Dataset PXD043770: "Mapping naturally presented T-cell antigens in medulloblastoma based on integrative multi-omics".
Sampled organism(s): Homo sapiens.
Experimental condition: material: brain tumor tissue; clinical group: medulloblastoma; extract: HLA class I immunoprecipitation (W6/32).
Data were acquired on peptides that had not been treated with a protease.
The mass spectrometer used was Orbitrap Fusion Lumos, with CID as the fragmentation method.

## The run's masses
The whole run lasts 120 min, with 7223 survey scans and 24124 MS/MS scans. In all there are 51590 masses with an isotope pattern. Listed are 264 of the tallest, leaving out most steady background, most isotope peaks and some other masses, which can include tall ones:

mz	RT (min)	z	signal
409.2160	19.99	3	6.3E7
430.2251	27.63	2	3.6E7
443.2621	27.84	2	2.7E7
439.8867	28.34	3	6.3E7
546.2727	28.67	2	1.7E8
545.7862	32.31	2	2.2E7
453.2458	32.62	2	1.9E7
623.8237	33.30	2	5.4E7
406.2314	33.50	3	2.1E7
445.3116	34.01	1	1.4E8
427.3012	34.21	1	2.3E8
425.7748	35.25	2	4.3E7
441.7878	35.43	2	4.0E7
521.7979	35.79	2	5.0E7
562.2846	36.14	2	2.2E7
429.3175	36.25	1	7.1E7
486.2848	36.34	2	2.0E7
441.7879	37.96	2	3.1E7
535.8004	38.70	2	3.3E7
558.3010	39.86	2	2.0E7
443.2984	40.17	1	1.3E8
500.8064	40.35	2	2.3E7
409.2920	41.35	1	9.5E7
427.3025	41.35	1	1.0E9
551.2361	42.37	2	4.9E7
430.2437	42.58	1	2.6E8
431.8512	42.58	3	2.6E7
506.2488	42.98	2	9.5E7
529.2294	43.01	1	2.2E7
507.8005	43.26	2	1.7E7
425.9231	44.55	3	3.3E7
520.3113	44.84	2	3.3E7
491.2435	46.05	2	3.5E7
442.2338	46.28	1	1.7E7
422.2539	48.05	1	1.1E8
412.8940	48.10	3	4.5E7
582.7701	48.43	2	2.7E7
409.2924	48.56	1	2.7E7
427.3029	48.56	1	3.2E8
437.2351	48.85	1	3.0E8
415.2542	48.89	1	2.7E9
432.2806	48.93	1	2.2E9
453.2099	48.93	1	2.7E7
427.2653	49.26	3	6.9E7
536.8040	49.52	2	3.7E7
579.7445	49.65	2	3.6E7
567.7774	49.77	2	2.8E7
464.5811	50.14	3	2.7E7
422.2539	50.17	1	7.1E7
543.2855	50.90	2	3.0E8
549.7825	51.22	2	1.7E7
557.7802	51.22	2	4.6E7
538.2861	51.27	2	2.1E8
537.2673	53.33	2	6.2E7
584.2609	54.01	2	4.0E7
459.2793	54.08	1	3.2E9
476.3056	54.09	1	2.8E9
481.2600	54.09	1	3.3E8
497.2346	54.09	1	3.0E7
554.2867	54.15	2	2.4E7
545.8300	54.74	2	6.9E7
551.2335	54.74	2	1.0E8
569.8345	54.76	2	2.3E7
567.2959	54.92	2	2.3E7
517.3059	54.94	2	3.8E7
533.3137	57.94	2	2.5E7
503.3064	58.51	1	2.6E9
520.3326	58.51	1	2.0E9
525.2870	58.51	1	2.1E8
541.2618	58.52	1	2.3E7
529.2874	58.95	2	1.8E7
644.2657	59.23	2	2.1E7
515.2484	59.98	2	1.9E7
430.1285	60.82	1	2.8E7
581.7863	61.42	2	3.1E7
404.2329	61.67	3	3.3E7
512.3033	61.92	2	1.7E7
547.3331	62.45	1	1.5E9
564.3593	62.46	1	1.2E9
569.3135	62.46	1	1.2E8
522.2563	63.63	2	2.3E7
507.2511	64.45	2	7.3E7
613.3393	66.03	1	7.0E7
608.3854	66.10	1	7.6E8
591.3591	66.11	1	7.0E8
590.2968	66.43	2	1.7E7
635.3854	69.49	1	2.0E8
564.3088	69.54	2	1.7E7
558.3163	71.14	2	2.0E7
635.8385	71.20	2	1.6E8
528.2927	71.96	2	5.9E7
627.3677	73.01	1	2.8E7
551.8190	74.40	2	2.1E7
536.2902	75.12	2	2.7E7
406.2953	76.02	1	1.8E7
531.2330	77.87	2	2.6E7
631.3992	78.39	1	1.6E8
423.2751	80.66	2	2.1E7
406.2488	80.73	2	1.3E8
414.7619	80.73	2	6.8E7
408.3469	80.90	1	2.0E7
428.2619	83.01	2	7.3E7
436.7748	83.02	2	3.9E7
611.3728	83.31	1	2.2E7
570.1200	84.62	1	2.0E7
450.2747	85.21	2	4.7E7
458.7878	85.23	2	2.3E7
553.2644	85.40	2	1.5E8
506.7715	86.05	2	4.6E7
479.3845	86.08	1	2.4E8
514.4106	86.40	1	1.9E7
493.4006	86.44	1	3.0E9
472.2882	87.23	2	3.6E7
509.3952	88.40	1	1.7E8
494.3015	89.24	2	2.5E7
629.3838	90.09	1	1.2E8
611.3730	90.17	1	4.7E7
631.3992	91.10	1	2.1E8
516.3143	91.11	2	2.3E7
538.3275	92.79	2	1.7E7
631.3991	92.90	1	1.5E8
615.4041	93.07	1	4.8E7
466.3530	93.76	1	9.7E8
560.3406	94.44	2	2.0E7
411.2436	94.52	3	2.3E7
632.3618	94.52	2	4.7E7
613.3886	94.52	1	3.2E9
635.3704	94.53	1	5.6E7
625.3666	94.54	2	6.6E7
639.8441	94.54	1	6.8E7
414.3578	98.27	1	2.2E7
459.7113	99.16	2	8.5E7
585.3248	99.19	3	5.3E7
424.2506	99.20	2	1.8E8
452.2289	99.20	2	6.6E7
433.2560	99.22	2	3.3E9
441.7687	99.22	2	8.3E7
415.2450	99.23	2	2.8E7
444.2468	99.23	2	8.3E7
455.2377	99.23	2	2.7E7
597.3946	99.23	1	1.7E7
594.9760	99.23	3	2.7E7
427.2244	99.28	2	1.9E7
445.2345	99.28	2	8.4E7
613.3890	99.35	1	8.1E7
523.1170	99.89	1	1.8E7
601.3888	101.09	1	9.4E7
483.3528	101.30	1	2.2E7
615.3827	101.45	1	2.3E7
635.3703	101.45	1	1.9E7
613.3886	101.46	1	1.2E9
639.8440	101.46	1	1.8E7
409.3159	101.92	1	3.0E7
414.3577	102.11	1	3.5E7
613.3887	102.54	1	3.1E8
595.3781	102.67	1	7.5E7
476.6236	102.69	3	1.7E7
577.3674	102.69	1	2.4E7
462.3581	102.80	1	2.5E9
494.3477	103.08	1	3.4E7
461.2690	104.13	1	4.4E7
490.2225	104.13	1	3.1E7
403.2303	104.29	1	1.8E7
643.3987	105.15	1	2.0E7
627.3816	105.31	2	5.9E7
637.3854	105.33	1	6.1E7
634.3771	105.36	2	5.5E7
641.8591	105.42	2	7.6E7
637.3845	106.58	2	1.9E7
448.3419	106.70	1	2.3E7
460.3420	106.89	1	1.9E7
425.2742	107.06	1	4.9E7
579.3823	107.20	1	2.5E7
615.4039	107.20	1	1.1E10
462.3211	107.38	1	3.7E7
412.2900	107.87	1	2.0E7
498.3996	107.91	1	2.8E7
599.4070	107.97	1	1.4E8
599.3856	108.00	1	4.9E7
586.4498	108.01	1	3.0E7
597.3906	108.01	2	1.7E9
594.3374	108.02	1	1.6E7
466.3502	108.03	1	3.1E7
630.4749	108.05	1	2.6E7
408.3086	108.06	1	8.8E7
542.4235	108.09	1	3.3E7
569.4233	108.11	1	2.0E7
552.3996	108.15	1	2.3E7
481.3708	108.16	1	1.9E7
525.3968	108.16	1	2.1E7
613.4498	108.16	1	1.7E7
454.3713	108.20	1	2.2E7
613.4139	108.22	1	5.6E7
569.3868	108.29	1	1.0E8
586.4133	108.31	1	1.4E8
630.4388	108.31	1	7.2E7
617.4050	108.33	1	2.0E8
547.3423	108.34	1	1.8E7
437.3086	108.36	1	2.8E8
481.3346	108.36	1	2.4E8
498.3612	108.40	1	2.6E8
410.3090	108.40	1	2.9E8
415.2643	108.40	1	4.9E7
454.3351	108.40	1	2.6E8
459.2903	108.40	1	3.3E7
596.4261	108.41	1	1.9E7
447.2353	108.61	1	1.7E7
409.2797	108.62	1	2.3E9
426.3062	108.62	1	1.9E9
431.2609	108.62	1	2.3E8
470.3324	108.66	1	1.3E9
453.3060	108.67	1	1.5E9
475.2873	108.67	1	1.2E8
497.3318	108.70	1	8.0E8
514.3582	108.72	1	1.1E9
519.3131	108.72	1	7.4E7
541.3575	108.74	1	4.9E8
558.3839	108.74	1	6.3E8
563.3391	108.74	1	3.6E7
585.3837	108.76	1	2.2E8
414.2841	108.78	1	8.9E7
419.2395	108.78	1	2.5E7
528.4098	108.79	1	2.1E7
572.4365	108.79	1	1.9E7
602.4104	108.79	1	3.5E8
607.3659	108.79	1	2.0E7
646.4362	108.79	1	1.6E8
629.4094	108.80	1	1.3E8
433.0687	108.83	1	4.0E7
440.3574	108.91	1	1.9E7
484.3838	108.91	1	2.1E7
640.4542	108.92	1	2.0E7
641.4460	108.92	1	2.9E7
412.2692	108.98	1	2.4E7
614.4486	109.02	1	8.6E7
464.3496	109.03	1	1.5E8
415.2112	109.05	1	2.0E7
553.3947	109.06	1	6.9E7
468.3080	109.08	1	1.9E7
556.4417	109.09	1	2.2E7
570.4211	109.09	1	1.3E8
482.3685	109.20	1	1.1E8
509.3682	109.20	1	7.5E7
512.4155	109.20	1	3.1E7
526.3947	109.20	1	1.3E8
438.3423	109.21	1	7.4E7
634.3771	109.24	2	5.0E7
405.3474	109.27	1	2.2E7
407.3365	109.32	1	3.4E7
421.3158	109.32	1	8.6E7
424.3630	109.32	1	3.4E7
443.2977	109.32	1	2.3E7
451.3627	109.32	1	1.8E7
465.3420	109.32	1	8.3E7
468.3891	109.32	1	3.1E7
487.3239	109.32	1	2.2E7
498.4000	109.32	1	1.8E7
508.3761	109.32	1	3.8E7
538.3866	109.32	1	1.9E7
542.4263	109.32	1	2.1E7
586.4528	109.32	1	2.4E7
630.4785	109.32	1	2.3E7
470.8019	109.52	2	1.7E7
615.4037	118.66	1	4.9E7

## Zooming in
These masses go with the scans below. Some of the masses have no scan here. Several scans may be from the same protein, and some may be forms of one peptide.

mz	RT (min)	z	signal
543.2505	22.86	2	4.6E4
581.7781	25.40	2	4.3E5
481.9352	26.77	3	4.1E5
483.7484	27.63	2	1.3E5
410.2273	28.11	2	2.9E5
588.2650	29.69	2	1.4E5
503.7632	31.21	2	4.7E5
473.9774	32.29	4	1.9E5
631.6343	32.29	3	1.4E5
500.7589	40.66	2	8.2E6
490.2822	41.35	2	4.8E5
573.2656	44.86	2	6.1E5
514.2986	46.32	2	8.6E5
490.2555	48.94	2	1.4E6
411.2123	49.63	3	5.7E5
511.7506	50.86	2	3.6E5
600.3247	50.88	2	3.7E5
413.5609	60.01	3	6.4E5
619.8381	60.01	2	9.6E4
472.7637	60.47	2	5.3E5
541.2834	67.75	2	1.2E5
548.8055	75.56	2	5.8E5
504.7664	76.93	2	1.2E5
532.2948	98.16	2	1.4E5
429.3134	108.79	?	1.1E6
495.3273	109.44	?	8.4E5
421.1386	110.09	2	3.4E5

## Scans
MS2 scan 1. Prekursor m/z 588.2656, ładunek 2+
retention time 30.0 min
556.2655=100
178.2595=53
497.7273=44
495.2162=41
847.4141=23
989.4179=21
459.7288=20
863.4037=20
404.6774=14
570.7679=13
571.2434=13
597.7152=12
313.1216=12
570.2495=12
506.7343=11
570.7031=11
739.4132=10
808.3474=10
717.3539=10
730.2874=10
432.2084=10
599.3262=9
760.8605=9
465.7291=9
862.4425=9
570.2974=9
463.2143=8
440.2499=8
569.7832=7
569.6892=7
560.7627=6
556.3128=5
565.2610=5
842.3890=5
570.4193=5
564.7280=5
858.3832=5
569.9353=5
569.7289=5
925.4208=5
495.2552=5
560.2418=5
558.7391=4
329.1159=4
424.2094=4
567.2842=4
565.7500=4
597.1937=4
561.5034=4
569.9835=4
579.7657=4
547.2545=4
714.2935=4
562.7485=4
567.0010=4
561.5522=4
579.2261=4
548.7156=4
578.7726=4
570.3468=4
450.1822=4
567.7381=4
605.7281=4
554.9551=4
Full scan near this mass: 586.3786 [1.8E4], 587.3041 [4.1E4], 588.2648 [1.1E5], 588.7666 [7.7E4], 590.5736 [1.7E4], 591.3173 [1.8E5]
Best hit: SVM[+15.9949]KTYHMY
Certainty: leaning, 65%
Competing matches: SVMKTYHM[+15.9949]Y (doubtful, 30%)
Peak identities for the leading candidate: 313.12 is y2; 432.21 is b7^2+; 450.18 is y3; 463.21 is y7-CH4SO^2+; 495.22 is y7^2+; 497.73 is b8^2+; 556.27 is prec-CH4SO^2+; 714.29 is y5; 842.39 is y6; 863.40 is b7; 925.42 is y7-CH4SO; 989.42 is y7

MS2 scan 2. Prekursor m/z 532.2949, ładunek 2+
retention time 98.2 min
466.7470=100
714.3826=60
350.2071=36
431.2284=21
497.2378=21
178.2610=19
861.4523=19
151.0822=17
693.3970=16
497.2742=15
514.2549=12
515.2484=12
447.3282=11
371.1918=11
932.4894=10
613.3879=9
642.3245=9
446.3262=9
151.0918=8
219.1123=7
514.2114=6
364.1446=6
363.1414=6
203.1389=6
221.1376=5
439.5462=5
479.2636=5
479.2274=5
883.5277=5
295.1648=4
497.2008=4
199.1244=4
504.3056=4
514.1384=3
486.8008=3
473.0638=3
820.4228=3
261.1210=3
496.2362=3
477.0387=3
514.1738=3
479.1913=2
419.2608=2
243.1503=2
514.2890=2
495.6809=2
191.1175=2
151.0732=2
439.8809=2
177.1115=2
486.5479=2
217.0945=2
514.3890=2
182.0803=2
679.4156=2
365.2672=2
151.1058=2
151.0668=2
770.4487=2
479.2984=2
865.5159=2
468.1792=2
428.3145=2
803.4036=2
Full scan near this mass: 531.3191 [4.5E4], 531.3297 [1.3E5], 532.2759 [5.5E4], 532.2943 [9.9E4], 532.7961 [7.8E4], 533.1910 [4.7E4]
Best hit: QEIPFVFAL
Certainty: confident, 98%
Competing matches: nothing close
Peak identities: 203.14 is y2; 350.21 is y3; 371.19 is b3; 693.40 is y6; 714.38 is b6; 861.45 is b7; 932.49 is b8

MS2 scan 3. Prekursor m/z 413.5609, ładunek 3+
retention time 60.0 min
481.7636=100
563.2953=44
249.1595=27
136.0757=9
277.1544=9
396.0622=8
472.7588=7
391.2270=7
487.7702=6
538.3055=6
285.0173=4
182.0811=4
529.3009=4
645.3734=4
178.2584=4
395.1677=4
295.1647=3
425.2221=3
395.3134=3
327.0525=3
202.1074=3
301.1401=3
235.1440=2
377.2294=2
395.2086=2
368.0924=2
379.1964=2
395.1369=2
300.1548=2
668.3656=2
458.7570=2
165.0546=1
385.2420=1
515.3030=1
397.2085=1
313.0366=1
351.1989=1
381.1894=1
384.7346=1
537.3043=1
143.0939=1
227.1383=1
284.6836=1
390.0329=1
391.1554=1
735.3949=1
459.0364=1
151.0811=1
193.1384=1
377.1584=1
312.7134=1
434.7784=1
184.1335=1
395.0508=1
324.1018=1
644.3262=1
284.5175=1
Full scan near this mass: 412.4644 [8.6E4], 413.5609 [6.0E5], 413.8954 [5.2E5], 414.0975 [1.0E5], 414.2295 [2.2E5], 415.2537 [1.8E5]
Best hit: LYINFRHLY
Certainty: tentative, 60%
Competing matches: IYLRFHNLY (tentative, 40%)
Peak identities for the leading candidate: 136.08 is imm. Y; 182.08 is y1; 249.16 is a2; 277.15 is b2; 295.16 is y2; 425.22 is y6^2+; 472.76 is b7^2+; 481.76 is y7^2+; 529.30 is b8^2+; 563.30 is y8^2+; 735.39 is y5

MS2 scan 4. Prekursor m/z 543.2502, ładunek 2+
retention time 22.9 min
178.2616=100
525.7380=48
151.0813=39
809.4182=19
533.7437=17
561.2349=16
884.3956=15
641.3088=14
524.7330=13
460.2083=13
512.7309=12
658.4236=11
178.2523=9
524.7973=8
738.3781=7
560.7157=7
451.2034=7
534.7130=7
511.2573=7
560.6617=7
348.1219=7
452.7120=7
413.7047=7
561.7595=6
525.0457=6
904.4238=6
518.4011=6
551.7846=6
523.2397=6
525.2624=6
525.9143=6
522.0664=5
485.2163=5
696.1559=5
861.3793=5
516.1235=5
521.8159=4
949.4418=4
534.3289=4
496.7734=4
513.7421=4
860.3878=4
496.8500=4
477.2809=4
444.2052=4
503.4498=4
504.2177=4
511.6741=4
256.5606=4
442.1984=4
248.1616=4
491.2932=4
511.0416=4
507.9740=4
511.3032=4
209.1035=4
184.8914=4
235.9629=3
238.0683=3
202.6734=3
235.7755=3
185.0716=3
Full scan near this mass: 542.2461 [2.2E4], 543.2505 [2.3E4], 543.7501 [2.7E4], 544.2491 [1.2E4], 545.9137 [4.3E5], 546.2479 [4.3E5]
Best hit: M[+15.9949]EANVKSQY
Certainty: fairly confident, 90%
Competing matches: nothing close
Peak identities: 348.12 is b3; 444.21 is b8-NH3^2+; 452.71 is b8^2+; 525.26 is y4; 561.23 is b5; 738.38 is y6; 809.42 is y7; 904.42 is b8

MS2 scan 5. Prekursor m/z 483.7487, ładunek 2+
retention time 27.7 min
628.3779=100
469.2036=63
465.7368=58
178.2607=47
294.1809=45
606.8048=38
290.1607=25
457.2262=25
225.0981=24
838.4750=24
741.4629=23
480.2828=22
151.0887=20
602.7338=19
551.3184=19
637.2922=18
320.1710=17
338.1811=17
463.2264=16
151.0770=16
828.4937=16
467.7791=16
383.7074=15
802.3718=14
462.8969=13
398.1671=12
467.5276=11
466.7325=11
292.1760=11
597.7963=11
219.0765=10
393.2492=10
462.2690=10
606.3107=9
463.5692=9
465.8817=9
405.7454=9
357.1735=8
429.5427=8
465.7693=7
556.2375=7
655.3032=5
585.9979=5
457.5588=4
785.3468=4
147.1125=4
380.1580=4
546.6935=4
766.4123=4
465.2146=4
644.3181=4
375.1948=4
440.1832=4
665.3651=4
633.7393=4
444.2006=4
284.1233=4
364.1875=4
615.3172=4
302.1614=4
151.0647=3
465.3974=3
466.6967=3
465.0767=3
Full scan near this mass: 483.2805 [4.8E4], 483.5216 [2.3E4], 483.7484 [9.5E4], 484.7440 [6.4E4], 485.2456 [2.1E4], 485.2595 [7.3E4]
Best hit: EATNASVFK
Certainty: confident, 99%
Competing matches: nothing close
Peak identities: 147.11 is y1; 284.12 is b3-H2O; 294.18 is y2; 375.19 is y7-NH3^2+; 383.71 is y7^2+; 393.25 is y3; 398.17 is b4-H2O; 462.27 is y4-H2O; 469.20 is b5-H2O; 480.28 is y4; 551.32 is y5; 556.24 is b6-H2O; 655.30 is b7-H2O; 665.37 is y6; 766.41 is y7; 802.37 is b8-H2O

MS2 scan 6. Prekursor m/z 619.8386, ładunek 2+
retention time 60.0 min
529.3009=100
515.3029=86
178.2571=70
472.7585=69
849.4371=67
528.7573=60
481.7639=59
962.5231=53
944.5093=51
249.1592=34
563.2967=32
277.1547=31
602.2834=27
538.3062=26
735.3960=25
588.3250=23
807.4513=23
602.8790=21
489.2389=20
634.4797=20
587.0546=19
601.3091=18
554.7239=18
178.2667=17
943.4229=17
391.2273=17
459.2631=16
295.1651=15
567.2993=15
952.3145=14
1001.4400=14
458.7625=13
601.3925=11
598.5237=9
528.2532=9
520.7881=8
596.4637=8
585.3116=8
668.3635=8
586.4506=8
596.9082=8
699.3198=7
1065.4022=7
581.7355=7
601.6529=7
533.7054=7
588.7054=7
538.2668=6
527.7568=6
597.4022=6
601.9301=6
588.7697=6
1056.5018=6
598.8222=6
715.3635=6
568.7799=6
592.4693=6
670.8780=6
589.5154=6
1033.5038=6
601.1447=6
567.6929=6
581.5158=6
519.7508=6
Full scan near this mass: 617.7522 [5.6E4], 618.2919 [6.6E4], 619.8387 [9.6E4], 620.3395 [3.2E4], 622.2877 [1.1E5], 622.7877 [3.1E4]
Best hit: LYINFRHLY
Certainty: confident, 99%
Competing matches: nothing close
Peak identities: 249.16 is a2; 277.15 is b2; 295.17 is y2; 472.76 is b7^2+; 481.76 is y7^2+; 520.79 is b8-NH3^2+; 529.30 is b8^2+; 538.27 is internal-YINF; 563.30 is y8^2+; 588.33 is y4; 735.40 is y5; 807.45 is b6; 849.44 is y6; 944.51 is b7; 962.52 is y7

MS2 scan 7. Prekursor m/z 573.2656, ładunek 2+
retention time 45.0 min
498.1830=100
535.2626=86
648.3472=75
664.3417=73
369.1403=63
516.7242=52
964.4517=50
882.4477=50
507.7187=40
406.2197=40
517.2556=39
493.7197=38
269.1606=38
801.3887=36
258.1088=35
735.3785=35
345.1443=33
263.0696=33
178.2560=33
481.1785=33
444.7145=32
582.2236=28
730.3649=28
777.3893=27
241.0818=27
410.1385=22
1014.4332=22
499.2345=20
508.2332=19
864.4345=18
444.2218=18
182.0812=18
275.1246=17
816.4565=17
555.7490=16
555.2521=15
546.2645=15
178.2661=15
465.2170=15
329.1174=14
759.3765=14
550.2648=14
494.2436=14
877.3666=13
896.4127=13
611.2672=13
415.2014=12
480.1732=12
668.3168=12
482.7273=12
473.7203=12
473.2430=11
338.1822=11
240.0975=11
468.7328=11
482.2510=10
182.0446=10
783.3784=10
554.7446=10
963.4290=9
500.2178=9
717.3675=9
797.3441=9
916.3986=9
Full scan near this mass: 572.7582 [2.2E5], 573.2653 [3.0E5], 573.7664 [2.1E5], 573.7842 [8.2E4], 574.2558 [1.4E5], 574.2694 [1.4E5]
Best hit: [-17.0265]-QEQEIEHHL
Certainty: confident, 99%
Competing matches: nothing close
Peak identities: 241.08 is b2; 269.16 is y2; 369.14 is b3; 406.22 is y3; 444.22 is y7-H2O^2+; 444.71 is y7-NH3^2+; 480.17 is b4-H2O; 498.18 is b4; 507.72 is b8^2+; 517.26 is y4-H2O; 535.26 is y4; 611.27 is b5; 648.35 is y5; 759.38 is y6-H2O; 777.39 is y6; 877.37 is b7; 1014.43 is b8
Apparently also in the isolation window: DM[+15.9949]FATPQYR/2 at m/z 572.76, with 263.07 is b2; 338.18 is y2; 410.14 is b3; 481.18 is b4; 582.22 is b5; 664.34 is y5; 735.38 is y6; 882.45 is y7

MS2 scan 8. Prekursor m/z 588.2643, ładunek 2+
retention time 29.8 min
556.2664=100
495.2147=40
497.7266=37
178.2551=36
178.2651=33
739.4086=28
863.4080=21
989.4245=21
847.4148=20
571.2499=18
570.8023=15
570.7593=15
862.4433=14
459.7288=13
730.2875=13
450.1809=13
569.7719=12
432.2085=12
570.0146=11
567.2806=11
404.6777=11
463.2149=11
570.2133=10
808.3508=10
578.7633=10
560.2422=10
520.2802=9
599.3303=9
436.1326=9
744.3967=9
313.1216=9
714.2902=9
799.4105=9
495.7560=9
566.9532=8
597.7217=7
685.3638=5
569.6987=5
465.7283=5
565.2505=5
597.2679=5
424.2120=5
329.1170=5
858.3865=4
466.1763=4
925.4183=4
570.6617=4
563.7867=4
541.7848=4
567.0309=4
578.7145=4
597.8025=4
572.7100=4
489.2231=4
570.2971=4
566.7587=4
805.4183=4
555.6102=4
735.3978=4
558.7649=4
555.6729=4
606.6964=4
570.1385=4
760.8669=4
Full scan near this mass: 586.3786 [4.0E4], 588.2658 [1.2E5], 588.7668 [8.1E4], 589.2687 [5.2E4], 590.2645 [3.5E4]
Best hit: SVMKTYHM[+15.9949]Y
Certainty: confident, 98%
Competing matches: nothing close
Peak identities: 329.12 is y2; 424.21 is b7^2+; 463.21 is y7-CH4SO^2+; 466.18 is y3; 495.21 is y7^2+; 497.73 is b8^2+; 556.27 is prec-CH4SO^2+; 730.29 is y5; 847.41 is b7; 858.39 is y6; 989.42 is y7

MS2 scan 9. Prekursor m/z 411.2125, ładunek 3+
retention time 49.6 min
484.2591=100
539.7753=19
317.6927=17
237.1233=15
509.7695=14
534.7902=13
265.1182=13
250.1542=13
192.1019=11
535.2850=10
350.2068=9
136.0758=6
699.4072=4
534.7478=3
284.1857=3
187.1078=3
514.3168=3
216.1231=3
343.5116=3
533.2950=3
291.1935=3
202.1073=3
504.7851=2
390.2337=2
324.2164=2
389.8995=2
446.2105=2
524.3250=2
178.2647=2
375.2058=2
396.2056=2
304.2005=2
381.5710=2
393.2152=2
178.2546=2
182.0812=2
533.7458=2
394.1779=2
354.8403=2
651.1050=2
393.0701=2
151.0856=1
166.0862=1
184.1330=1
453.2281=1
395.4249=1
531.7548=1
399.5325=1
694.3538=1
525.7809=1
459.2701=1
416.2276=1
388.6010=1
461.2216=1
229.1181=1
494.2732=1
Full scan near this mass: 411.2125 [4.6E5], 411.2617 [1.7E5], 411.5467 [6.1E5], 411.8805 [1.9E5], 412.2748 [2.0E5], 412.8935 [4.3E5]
Best hit: YTFADGVFRR
Certainty: fairly confident, 90%
Competing matches: nothing close
Peak identities: 136.08 is imm. Y; 237.12 is a2; 265.12 is b2; 317.69 is y5^2+; 375.21 is y6^2+; 394.18 is b3-H2O; 484.26 is y8^2+; 525.78 is y9-H2O^2+

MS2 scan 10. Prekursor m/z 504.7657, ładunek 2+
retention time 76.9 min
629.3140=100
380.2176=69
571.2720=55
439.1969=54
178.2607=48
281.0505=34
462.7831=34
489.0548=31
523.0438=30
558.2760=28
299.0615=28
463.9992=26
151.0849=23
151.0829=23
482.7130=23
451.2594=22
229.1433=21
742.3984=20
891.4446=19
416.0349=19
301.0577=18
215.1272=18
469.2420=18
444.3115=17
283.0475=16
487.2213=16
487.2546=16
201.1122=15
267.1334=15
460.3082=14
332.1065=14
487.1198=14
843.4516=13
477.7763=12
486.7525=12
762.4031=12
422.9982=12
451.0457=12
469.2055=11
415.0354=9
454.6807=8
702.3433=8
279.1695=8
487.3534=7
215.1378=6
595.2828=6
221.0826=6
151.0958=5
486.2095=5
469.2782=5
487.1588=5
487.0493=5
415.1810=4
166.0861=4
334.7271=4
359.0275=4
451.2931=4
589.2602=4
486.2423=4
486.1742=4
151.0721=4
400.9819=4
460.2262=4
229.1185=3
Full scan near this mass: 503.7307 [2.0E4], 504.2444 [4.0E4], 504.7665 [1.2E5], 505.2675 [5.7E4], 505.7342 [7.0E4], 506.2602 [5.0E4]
Best hit: VETDLALTF
Certainty: confident, 99%
Competing matches: nothing close
Peak identities: 166.09 is y1; 229.12 is b2; 267.13 is y2; 380.22 is y3; 451.26 is y4; 558.28 is b5; 629.31 is b6; 742.40 is b7; 762.40 is y7-H2O; 843.45 is b8; 891.44 is y8-H2O

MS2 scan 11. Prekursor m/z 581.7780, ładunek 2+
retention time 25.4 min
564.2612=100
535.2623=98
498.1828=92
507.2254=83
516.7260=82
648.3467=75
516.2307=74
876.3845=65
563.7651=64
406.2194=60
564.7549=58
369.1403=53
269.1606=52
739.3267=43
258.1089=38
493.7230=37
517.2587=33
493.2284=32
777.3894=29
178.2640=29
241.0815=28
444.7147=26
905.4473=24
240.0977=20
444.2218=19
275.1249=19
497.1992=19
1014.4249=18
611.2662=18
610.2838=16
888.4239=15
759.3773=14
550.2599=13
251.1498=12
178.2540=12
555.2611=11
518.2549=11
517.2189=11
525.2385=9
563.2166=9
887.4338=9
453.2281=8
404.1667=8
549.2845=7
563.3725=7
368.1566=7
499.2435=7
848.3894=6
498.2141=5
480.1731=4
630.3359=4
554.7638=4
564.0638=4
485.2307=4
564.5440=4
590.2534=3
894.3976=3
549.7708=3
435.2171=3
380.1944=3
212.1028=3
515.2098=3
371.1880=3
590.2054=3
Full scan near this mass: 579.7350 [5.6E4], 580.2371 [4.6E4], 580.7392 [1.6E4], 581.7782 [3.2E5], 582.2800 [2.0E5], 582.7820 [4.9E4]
Relative to scan 7, this peptide measures about 17.02 Da heavier. Recurring here: scan 7's y2, y3, y4, y5 and y6. Moved by the same mass, divided by the ion's charge: scan 7's b2 to 258.11, b4 to 515.21, b7 to 894.40, b8^2+ to 516.23.
Best hit: QEQEIEHHL
Certainty: confident, 99%
Competing matches: nothing close
Peak identities: 240.10 is b2-H2O; 241.08 is b2-NH3; 251.15 is y2-H2O; 258.11 is b2; 269.16 is y2; 275.12 is internal-HH; 368.16 is b3-H2O; 369.14 is b3-NH3; 380.19 is y6-H2O^2+; 404.17 is internal-EHH; 406.22 is y3; 444.22 is y7-H2O^2+; 444.71 is y7-NH3^2+; 453.23 is y7^2+; 497.20 is b4-H2O; 498.18 is b4-NH3; 507.23 is b8-H2O^2+; 515.21 is b4; 516.23 is b8^2+; 535.26 is y4; 610.28 is b5-H2O; 611.27 is b5-NH3; 630.34 is y5-H2O; 648.35 is y5; 739.33 is b6-H2O; 759.38 is y6-H2O; 777.39 is y6; 876.38 is b7-H2O; 887.43 is y7-H2O; 888.42 is y7-NH3; 894.40 is b7; 905.45 is y7; 1014.42 is b8-NH3

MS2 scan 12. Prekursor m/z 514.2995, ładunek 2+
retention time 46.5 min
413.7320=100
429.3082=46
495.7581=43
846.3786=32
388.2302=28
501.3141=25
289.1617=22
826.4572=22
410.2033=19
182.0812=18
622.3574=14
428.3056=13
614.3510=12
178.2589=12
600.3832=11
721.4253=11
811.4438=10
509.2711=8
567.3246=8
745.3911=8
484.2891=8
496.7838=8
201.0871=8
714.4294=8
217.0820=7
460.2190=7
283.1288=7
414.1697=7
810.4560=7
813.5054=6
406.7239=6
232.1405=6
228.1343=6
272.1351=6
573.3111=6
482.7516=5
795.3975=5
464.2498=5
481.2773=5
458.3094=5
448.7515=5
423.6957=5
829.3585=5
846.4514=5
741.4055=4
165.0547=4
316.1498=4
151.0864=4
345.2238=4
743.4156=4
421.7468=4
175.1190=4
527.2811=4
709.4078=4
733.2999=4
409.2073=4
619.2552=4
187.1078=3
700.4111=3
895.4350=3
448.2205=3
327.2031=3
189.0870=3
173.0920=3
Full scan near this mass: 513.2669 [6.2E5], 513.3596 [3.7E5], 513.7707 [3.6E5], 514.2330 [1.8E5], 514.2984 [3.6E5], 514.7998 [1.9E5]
Best hit: EALNVLVNR
Certainty: confident, 99%
Competing matches: nothing close
Peak identities: 173.09 is a2; 175.12 is y1; 201.09 is b2; 272.14 is y2-NH3; 289.16 is y2; 327.20 is internal-LNV; 388.23 is y3; 410.20 is b4-H2O; 484.29 is y4-NH3; 501.31 is y4; 509.27 is b5-H2O; 527.28 is b5; 600.38 is y5; 622.36 is b6-H2O; 714.43 is y6; 721.43 is b7-H2O

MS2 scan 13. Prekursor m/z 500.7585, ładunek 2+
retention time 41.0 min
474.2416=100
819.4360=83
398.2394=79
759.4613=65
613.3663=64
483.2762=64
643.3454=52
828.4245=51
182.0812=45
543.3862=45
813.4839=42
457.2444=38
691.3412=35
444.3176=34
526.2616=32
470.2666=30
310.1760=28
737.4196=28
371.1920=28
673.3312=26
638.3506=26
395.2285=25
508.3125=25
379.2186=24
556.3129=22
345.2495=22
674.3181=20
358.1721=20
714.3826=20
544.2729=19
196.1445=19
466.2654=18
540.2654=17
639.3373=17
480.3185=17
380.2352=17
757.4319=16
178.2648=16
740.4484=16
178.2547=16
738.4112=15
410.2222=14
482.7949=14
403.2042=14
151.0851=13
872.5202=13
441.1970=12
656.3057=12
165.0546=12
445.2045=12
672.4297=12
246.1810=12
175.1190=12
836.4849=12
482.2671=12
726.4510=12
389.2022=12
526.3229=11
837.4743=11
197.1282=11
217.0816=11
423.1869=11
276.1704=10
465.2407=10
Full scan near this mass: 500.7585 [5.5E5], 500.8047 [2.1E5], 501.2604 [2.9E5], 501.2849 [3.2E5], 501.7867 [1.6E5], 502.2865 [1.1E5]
Best hit: ATNASVFKY
Certainty: confident, 99%
Competing matches: nothing close
Peak identities: 182.08 is y1; 310.18 is y2; 358.17 is b4; 410.22 is b8^2+; 445.20 is b5; 457.24 is y3; 465.24 is y8^2+; 526.26 is b6-H2O; 544.27 is b6; 556.31 is y4; 643.35 is y5; 673.33 is b7-H2O; 674.32 is b7-NH3; 691.34 is b7; 714.38 is y6; 819.44 is b8; 828.42 is y7
Apparently also in the isolation window: QISEVVVVK/2 at m/z 500.81, with 246.18 is y2; 345.25 is y3; 444.32 is y4; 543.39 is y5; 672.43 is y6; 759.46 is y7

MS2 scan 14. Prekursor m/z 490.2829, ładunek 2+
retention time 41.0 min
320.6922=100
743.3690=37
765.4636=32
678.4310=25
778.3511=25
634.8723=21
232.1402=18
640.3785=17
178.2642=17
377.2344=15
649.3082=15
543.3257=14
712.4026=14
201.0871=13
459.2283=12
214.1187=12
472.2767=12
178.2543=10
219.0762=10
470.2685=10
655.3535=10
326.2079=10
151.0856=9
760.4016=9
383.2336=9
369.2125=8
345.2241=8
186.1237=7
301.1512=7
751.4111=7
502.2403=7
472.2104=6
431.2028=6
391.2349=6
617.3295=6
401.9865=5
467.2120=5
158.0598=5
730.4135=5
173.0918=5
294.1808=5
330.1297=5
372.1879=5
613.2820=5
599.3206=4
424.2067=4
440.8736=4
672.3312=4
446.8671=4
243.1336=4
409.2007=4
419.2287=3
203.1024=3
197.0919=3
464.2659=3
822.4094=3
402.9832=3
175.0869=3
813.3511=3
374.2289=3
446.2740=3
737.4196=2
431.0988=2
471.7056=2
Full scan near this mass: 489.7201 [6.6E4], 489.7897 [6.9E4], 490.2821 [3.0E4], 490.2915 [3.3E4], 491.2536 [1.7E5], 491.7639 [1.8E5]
Best hit: EPLPPTIGR
Certainty: confident, 99%
Competing matches: nothing close
Peak identities: 232.14 is y2; 320.69 is y6^2+; 345.22 is y3; 369.21 is internal-PTIG; 377.23 is y7^2+; 419.23 is b4-H2O; 446.27 is y4; 543.33 is y5; 617.33 is b6-H2O; 640.38 is y6; 730.41 is b7-H2O

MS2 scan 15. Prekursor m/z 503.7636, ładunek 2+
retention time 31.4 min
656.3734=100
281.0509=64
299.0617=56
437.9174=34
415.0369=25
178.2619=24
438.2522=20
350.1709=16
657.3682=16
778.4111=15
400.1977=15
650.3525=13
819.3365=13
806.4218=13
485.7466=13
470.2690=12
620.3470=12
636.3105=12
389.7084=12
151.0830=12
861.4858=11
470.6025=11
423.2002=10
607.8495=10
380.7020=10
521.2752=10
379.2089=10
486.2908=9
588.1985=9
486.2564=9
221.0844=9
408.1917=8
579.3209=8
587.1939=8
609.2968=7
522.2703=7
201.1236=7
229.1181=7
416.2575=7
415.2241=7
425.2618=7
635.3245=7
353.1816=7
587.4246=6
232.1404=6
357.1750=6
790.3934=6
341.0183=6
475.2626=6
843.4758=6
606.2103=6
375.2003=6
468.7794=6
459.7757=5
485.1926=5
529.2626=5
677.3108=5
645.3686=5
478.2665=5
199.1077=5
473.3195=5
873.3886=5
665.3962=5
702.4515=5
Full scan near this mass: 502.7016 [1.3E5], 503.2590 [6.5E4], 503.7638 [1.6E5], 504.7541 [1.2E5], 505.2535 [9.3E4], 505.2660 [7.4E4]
Best hit: VEQATKPSF
Certainty: fairly confident, 90%
Competing matches: nothing close
Peak identities: 201.12 is a2; 229.12 is b2; 350.17 is y3; 357.18 is b3; 380.70 is y7-H2O^2+; 389.71 is y7^2+; 478.27 is y4; 529.26 is b5; 579.32 is y5; 650.35 is y6; 778.41 is y7

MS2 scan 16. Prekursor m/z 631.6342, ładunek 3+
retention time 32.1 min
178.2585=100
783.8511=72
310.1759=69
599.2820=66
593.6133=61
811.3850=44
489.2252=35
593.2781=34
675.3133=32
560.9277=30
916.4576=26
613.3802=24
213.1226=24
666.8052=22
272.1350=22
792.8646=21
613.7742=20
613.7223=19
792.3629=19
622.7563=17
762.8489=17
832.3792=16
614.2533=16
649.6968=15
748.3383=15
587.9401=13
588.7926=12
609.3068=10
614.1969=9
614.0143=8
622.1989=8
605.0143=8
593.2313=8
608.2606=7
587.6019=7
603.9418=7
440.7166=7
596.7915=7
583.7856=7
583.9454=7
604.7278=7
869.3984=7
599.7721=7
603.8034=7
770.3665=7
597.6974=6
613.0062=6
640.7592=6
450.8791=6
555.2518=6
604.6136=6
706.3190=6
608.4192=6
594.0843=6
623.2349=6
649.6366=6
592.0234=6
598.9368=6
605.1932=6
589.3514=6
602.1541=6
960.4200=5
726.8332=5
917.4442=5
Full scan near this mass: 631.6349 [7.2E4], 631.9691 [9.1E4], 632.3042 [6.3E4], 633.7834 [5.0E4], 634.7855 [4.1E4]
Best hit: RDYPSSRDTRDYAPPP
Certainty: fairly confident, 90%
Competing matches: nothing close
Peak identities: 213.12 is y2; 272.14 is b2; 310.18 is y3; 489.23 is b8^2+; 666.81 is b11-NH3^2+; 675.31 is b11^2+; 706.32 is b6; 748.34 is b12-NH3^2+; 783.85 is b13-NH3^2+; 792.36 is b13^2+; 792.86 is b13^2+ isotope; 811.39 is y14^2+; 832.38 is b14-NH3^2+; 916.46 is y8; 960.42 is b8-NH3

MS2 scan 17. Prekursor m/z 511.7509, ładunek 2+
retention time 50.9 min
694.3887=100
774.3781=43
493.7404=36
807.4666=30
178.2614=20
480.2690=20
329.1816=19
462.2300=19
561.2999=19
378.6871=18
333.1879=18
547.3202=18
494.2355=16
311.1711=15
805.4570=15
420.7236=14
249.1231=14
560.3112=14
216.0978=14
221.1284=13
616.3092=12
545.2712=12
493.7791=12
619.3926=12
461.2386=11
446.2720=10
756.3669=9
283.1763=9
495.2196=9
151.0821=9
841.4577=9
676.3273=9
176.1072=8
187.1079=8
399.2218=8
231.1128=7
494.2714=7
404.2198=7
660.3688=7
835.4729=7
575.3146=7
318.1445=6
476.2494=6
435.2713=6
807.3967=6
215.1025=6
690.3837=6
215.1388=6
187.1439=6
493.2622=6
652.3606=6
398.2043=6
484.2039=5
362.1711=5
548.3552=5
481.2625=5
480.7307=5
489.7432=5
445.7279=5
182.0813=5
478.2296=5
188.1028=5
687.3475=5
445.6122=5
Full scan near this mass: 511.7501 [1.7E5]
Best hit: FTSAAFHEL
Certainty: confident, 99%
Competing matches: nothing close
Peak identities: 221.13 is a2; 231.11 is b2-H2O; 249.12 is b2; 318.14 is b3-H2O; 378.69 is y7-H2O^2+; 398.20 is y3; 478.23 is b5; 545.27 is y4; 616.31 is y5; 687.35 is y6; 756.37 is y7-H2O; 774.38 is y7
Apparently also in the isolation window: NTIFTLGTR/2 at m/z 511.79, with 216.10 is b2; 329.18 is b3; 333.19 is y3; 446.27 is y4; 476.25 is b4; 547.32 is y5; 690.38 is b6; 694.39 is y6; 807.47 is y7

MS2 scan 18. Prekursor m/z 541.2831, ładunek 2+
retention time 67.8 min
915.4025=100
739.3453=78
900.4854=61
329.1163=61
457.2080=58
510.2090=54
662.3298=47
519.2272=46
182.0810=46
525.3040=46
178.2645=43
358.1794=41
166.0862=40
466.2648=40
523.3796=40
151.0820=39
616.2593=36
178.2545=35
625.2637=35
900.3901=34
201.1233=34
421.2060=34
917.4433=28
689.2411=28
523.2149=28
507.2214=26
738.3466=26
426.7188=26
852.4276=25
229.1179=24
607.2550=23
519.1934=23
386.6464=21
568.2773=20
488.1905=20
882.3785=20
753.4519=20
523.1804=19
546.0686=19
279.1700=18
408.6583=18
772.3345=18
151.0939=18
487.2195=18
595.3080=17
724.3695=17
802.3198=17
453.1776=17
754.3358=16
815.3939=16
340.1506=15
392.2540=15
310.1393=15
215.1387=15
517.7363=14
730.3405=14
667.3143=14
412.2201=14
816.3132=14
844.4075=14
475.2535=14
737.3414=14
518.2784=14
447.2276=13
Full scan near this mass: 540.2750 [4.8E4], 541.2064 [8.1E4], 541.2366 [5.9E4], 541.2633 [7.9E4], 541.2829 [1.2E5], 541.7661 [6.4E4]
Best hit: TILSQPLM[+15.9949]Y
Certainty: confident, 99%
Competing matches: nothing close
Peak identities: 182.08 is y1; 215.14 is b2; 329.12 is y2; 475.25 is y4-CH4SO; 525.30 is b5-H2O; 667.31 is y5; 753.45 is b7; 900.49 is b8
Apparently also in the isolation window: GFM[+15.9949]TTAFQY/2 at m/z 541.24, with 310.14 is y2; 453.18 is b4; 457.21 is y3; 625.26 is b6; 730.34 is y6; 772.33 is b7; 900.39 is b8

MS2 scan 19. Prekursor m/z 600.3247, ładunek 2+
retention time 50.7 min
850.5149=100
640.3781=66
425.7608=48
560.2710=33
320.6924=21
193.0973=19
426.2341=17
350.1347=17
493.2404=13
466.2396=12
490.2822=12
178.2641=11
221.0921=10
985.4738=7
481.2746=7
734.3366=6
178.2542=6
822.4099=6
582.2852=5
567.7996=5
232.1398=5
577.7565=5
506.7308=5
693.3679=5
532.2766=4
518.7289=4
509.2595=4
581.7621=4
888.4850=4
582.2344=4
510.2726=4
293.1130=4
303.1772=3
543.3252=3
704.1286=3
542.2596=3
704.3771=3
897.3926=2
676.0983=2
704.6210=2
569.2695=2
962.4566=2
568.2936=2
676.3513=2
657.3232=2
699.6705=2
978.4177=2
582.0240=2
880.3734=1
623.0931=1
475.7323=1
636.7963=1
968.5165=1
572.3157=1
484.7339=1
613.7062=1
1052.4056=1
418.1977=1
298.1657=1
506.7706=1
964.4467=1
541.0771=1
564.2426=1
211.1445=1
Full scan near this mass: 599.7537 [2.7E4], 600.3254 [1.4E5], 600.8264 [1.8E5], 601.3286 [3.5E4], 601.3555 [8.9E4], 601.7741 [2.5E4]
Compared with scan 14, the neutral mass is about 220.08 Da heavier. Shared peaks include that scan's y2, y5, y6 and y6^2+.
Best hit: GYEPLPPTIGR
Certainty: confident, 99%
Competing matches: nothing close
Peak identities: 193.10 is a2; 211.14 is internal-PL; 221.09 is b2; 232.14 is y2; 293.11 is internal-YE; 320.69 is y6^2+; 350.13 is b3; 425.76 is y8^2+; 481.27 is y9-H2O^2+; 490.28 is y9^2+; 532.28 is a5; 542.26 is b5-H2O; 543.33 is y5; 560.27 is b5; 640.38 is y6; 657.32 is b6; 850.51 is y8; 968.52 is b9
Apparently also in the isolation window: DVYENLYAGR/2 at m/z 600.29, with 303.18 is y3; 466.24 is y4; 693.37 is y6; 734.34 is b6; 822.41 is y7; 897.39 is b7; 985.47 is y8

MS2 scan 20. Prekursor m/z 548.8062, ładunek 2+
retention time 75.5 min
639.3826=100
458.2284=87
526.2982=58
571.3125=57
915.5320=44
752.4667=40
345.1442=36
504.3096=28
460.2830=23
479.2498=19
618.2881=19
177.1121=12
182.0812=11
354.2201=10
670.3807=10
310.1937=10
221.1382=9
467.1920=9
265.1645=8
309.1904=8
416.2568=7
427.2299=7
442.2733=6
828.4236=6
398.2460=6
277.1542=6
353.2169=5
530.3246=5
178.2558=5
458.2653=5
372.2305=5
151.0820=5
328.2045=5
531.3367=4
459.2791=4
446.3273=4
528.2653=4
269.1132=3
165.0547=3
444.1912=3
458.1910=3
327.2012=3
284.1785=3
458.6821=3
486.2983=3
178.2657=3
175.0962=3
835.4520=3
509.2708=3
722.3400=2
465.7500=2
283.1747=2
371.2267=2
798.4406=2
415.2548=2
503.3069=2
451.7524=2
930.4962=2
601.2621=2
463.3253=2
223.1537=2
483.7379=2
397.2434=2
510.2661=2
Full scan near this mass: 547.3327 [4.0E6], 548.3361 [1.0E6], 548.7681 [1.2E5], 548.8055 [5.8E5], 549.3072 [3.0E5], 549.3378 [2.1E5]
Best hit: AQVQVLLYY
Certainty: confident, 99%
Competing matches: nothing close
Peak identities: 182.08 is y1; 277.15 is internal-LY; 327.20 is internal-VQV; 345.14 is y2; 427.23 is b4; 458.23 is y3; 509.27 is b5-NH3; 526.30 is b5; 571.31 is y4; 639.38 is b6; 670.38 is y5; 752.47 is b7; 798.44 is y6; 915.53 is b8

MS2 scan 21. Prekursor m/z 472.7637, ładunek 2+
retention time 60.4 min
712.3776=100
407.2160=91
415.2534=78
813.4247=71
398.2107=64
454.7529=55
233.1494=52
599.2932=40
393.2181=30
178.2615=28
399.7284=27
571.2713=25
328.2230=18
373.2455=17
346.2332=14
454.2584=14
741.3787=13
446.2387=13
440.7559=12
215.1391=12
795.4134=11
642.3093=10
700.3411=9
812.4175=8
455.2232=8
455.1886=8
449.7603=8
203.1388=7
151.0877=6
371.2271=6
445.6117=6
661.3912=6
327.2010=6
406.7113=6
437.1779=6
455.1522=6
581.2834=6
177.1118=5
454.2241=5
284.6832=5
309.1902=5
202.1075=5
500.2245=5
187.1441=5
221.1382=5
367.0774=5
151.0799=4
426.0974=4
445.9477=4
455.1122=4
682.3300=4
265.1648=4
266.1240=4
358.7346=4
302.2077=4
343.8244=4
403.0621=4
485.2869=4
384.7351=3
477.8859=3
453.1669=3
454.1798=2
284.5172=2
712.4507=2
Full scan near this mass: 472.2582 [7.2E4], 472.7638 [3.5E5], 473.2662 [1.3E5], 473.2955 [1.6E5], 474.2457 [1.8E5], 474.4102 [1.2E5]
Best hit: GAHSFVLTL
Certainty: confident, 98%
Competing matches: nothing close
Peak identities: 215.14 is y2-H2O; 233.15 is y2; 266.12 is b3; 328.22 is y3-H2O; 346.23 is y3; 398.21 is b8-H2O^2+; 399.73 is y7-H2O^2+; 407.22 is b8^2+; 500.22 is b5; 581.28 is b6-H2O; 599.29 is b6; 661.39 is y6-H2O; 712.38 is b7; 795.41 is b8-H2O; 813.42 is b8

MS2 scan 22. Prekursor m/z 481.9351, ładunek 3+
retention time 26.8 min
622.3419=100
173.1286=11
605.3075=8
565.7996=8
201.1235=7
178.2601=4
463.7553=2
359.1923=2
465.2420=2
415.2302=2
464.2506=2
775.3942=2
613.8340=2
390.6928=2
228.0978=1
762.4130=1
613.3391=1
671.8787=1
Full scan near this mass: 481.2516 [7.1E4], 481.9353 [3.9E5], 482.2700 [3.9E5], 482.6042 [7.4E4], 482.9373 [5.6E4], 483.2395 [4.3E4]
Best hit: TVINQTQKENLR
Certainty: fairly confident, 90%
Competing matches: nothing close
Peak identities: 173.13 is a2; 201.12 is b2; 415.23 is y10^3+; 565.80 is y9^2+; 613.34 is y10-H2O^2+; 613.83 is y10-NH3^2+; 622.34 is y10^2+; 671.88 is y11^2+

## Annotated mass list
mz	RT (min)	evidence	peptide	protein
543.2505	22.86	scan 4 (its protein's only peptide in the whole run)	M[+15.9949]EANVKSQY	CCNT1 (rests on one peptide)
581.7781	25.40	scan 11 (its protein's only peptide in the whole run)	QEQEIEHHL	CCDC50 (rests on one peptide)
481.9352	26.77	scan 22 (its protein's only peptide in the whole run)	TVINQTQKENLR	RPL35 (rests on one peptide)
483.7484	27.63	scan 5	EATNASVFK	SRGAP2 (or a close relative)
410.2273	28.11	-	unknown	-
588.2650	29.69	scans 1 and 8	SVMKTYHM[+15.9949]Y	SRGAP2 (or a close relative)
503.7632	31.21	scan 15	VEQATKPSF	RBMX (or a close relative)
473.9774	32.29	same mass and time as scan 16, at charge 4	RDYPSSRDTRDYAPPP	RBMX (or a close relative)
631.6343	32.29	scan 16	RDYPSSRDTRDYAPPP	RBMX (or a close relative)
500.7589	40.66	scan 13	ATNASVFKY	SRGAP2 (or a close relative)
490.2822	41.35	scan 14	EPLPPTIGR	MTCH2
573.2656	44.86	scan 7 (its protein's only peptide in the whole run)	[-17.0265]-QEQEIEHHL	CCDC50 (rests on one peptide)
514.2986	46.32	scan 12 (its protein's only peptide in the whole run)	EALNVLVNR	UBE2L6 (rests on one peptide)
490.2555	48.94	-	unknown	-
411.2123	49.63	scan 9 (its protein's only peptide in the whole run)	YTFADGVFRR	FOXQ1 (rests on one peptide)
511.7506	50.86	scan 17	FTSAAFHEL	DDX31
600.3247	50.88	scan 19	GYEPLPPTIGR	MTCH2
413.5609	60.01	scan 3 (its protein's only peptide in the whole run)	LYINFRHLY (uncertain)	HACD3, if the peptide is right (rests on one peptide)
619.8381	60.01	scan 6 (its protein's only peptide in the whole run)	LYINFRHLY	HACD3 (rests on one peptide)
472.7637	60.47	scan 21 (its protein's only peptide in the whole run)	GAHSFVLTL	HERC4 (rests on one peptide)
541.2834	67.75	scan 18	TILSQPLM[+15.9949]Y	MTCH2
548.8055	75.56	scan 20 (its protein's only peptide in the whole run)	AQVQVLLYY	ABR (rests on one peptide)
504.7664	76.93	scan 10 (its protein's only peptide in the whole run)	VETDLALTF	PACS2 (rests on one peptide)
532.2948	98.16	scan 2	QEIPFVFAL	SECISBP2L
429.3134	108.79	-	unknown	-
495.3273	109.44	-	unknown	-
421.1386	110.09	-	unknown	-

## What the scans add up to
- Scans 1, 5, 8 and 13: 3 peptides of SLIT-ROBO Rho GTPase-activating protein 2 (SRGAP2, O75044). These scans cover residues 162-170 and 258-267 of its 1071 residues. Each could also come from a close relative.
- Scans 14, 18 and 19: 3 peptides of Mitochondrial carrier homolog 2 (MTCH2, Q9Y6C9). These scans cover residues 15-23 and 31-41 of its 303 residues.
- Scans 15 and 16: 2 peptides of RNA-binding motif protein, X chromosome (RBMX, P38159). These scans cover residues 81-89 and 223-238 of its 391 residues. Each could also come from a close relative.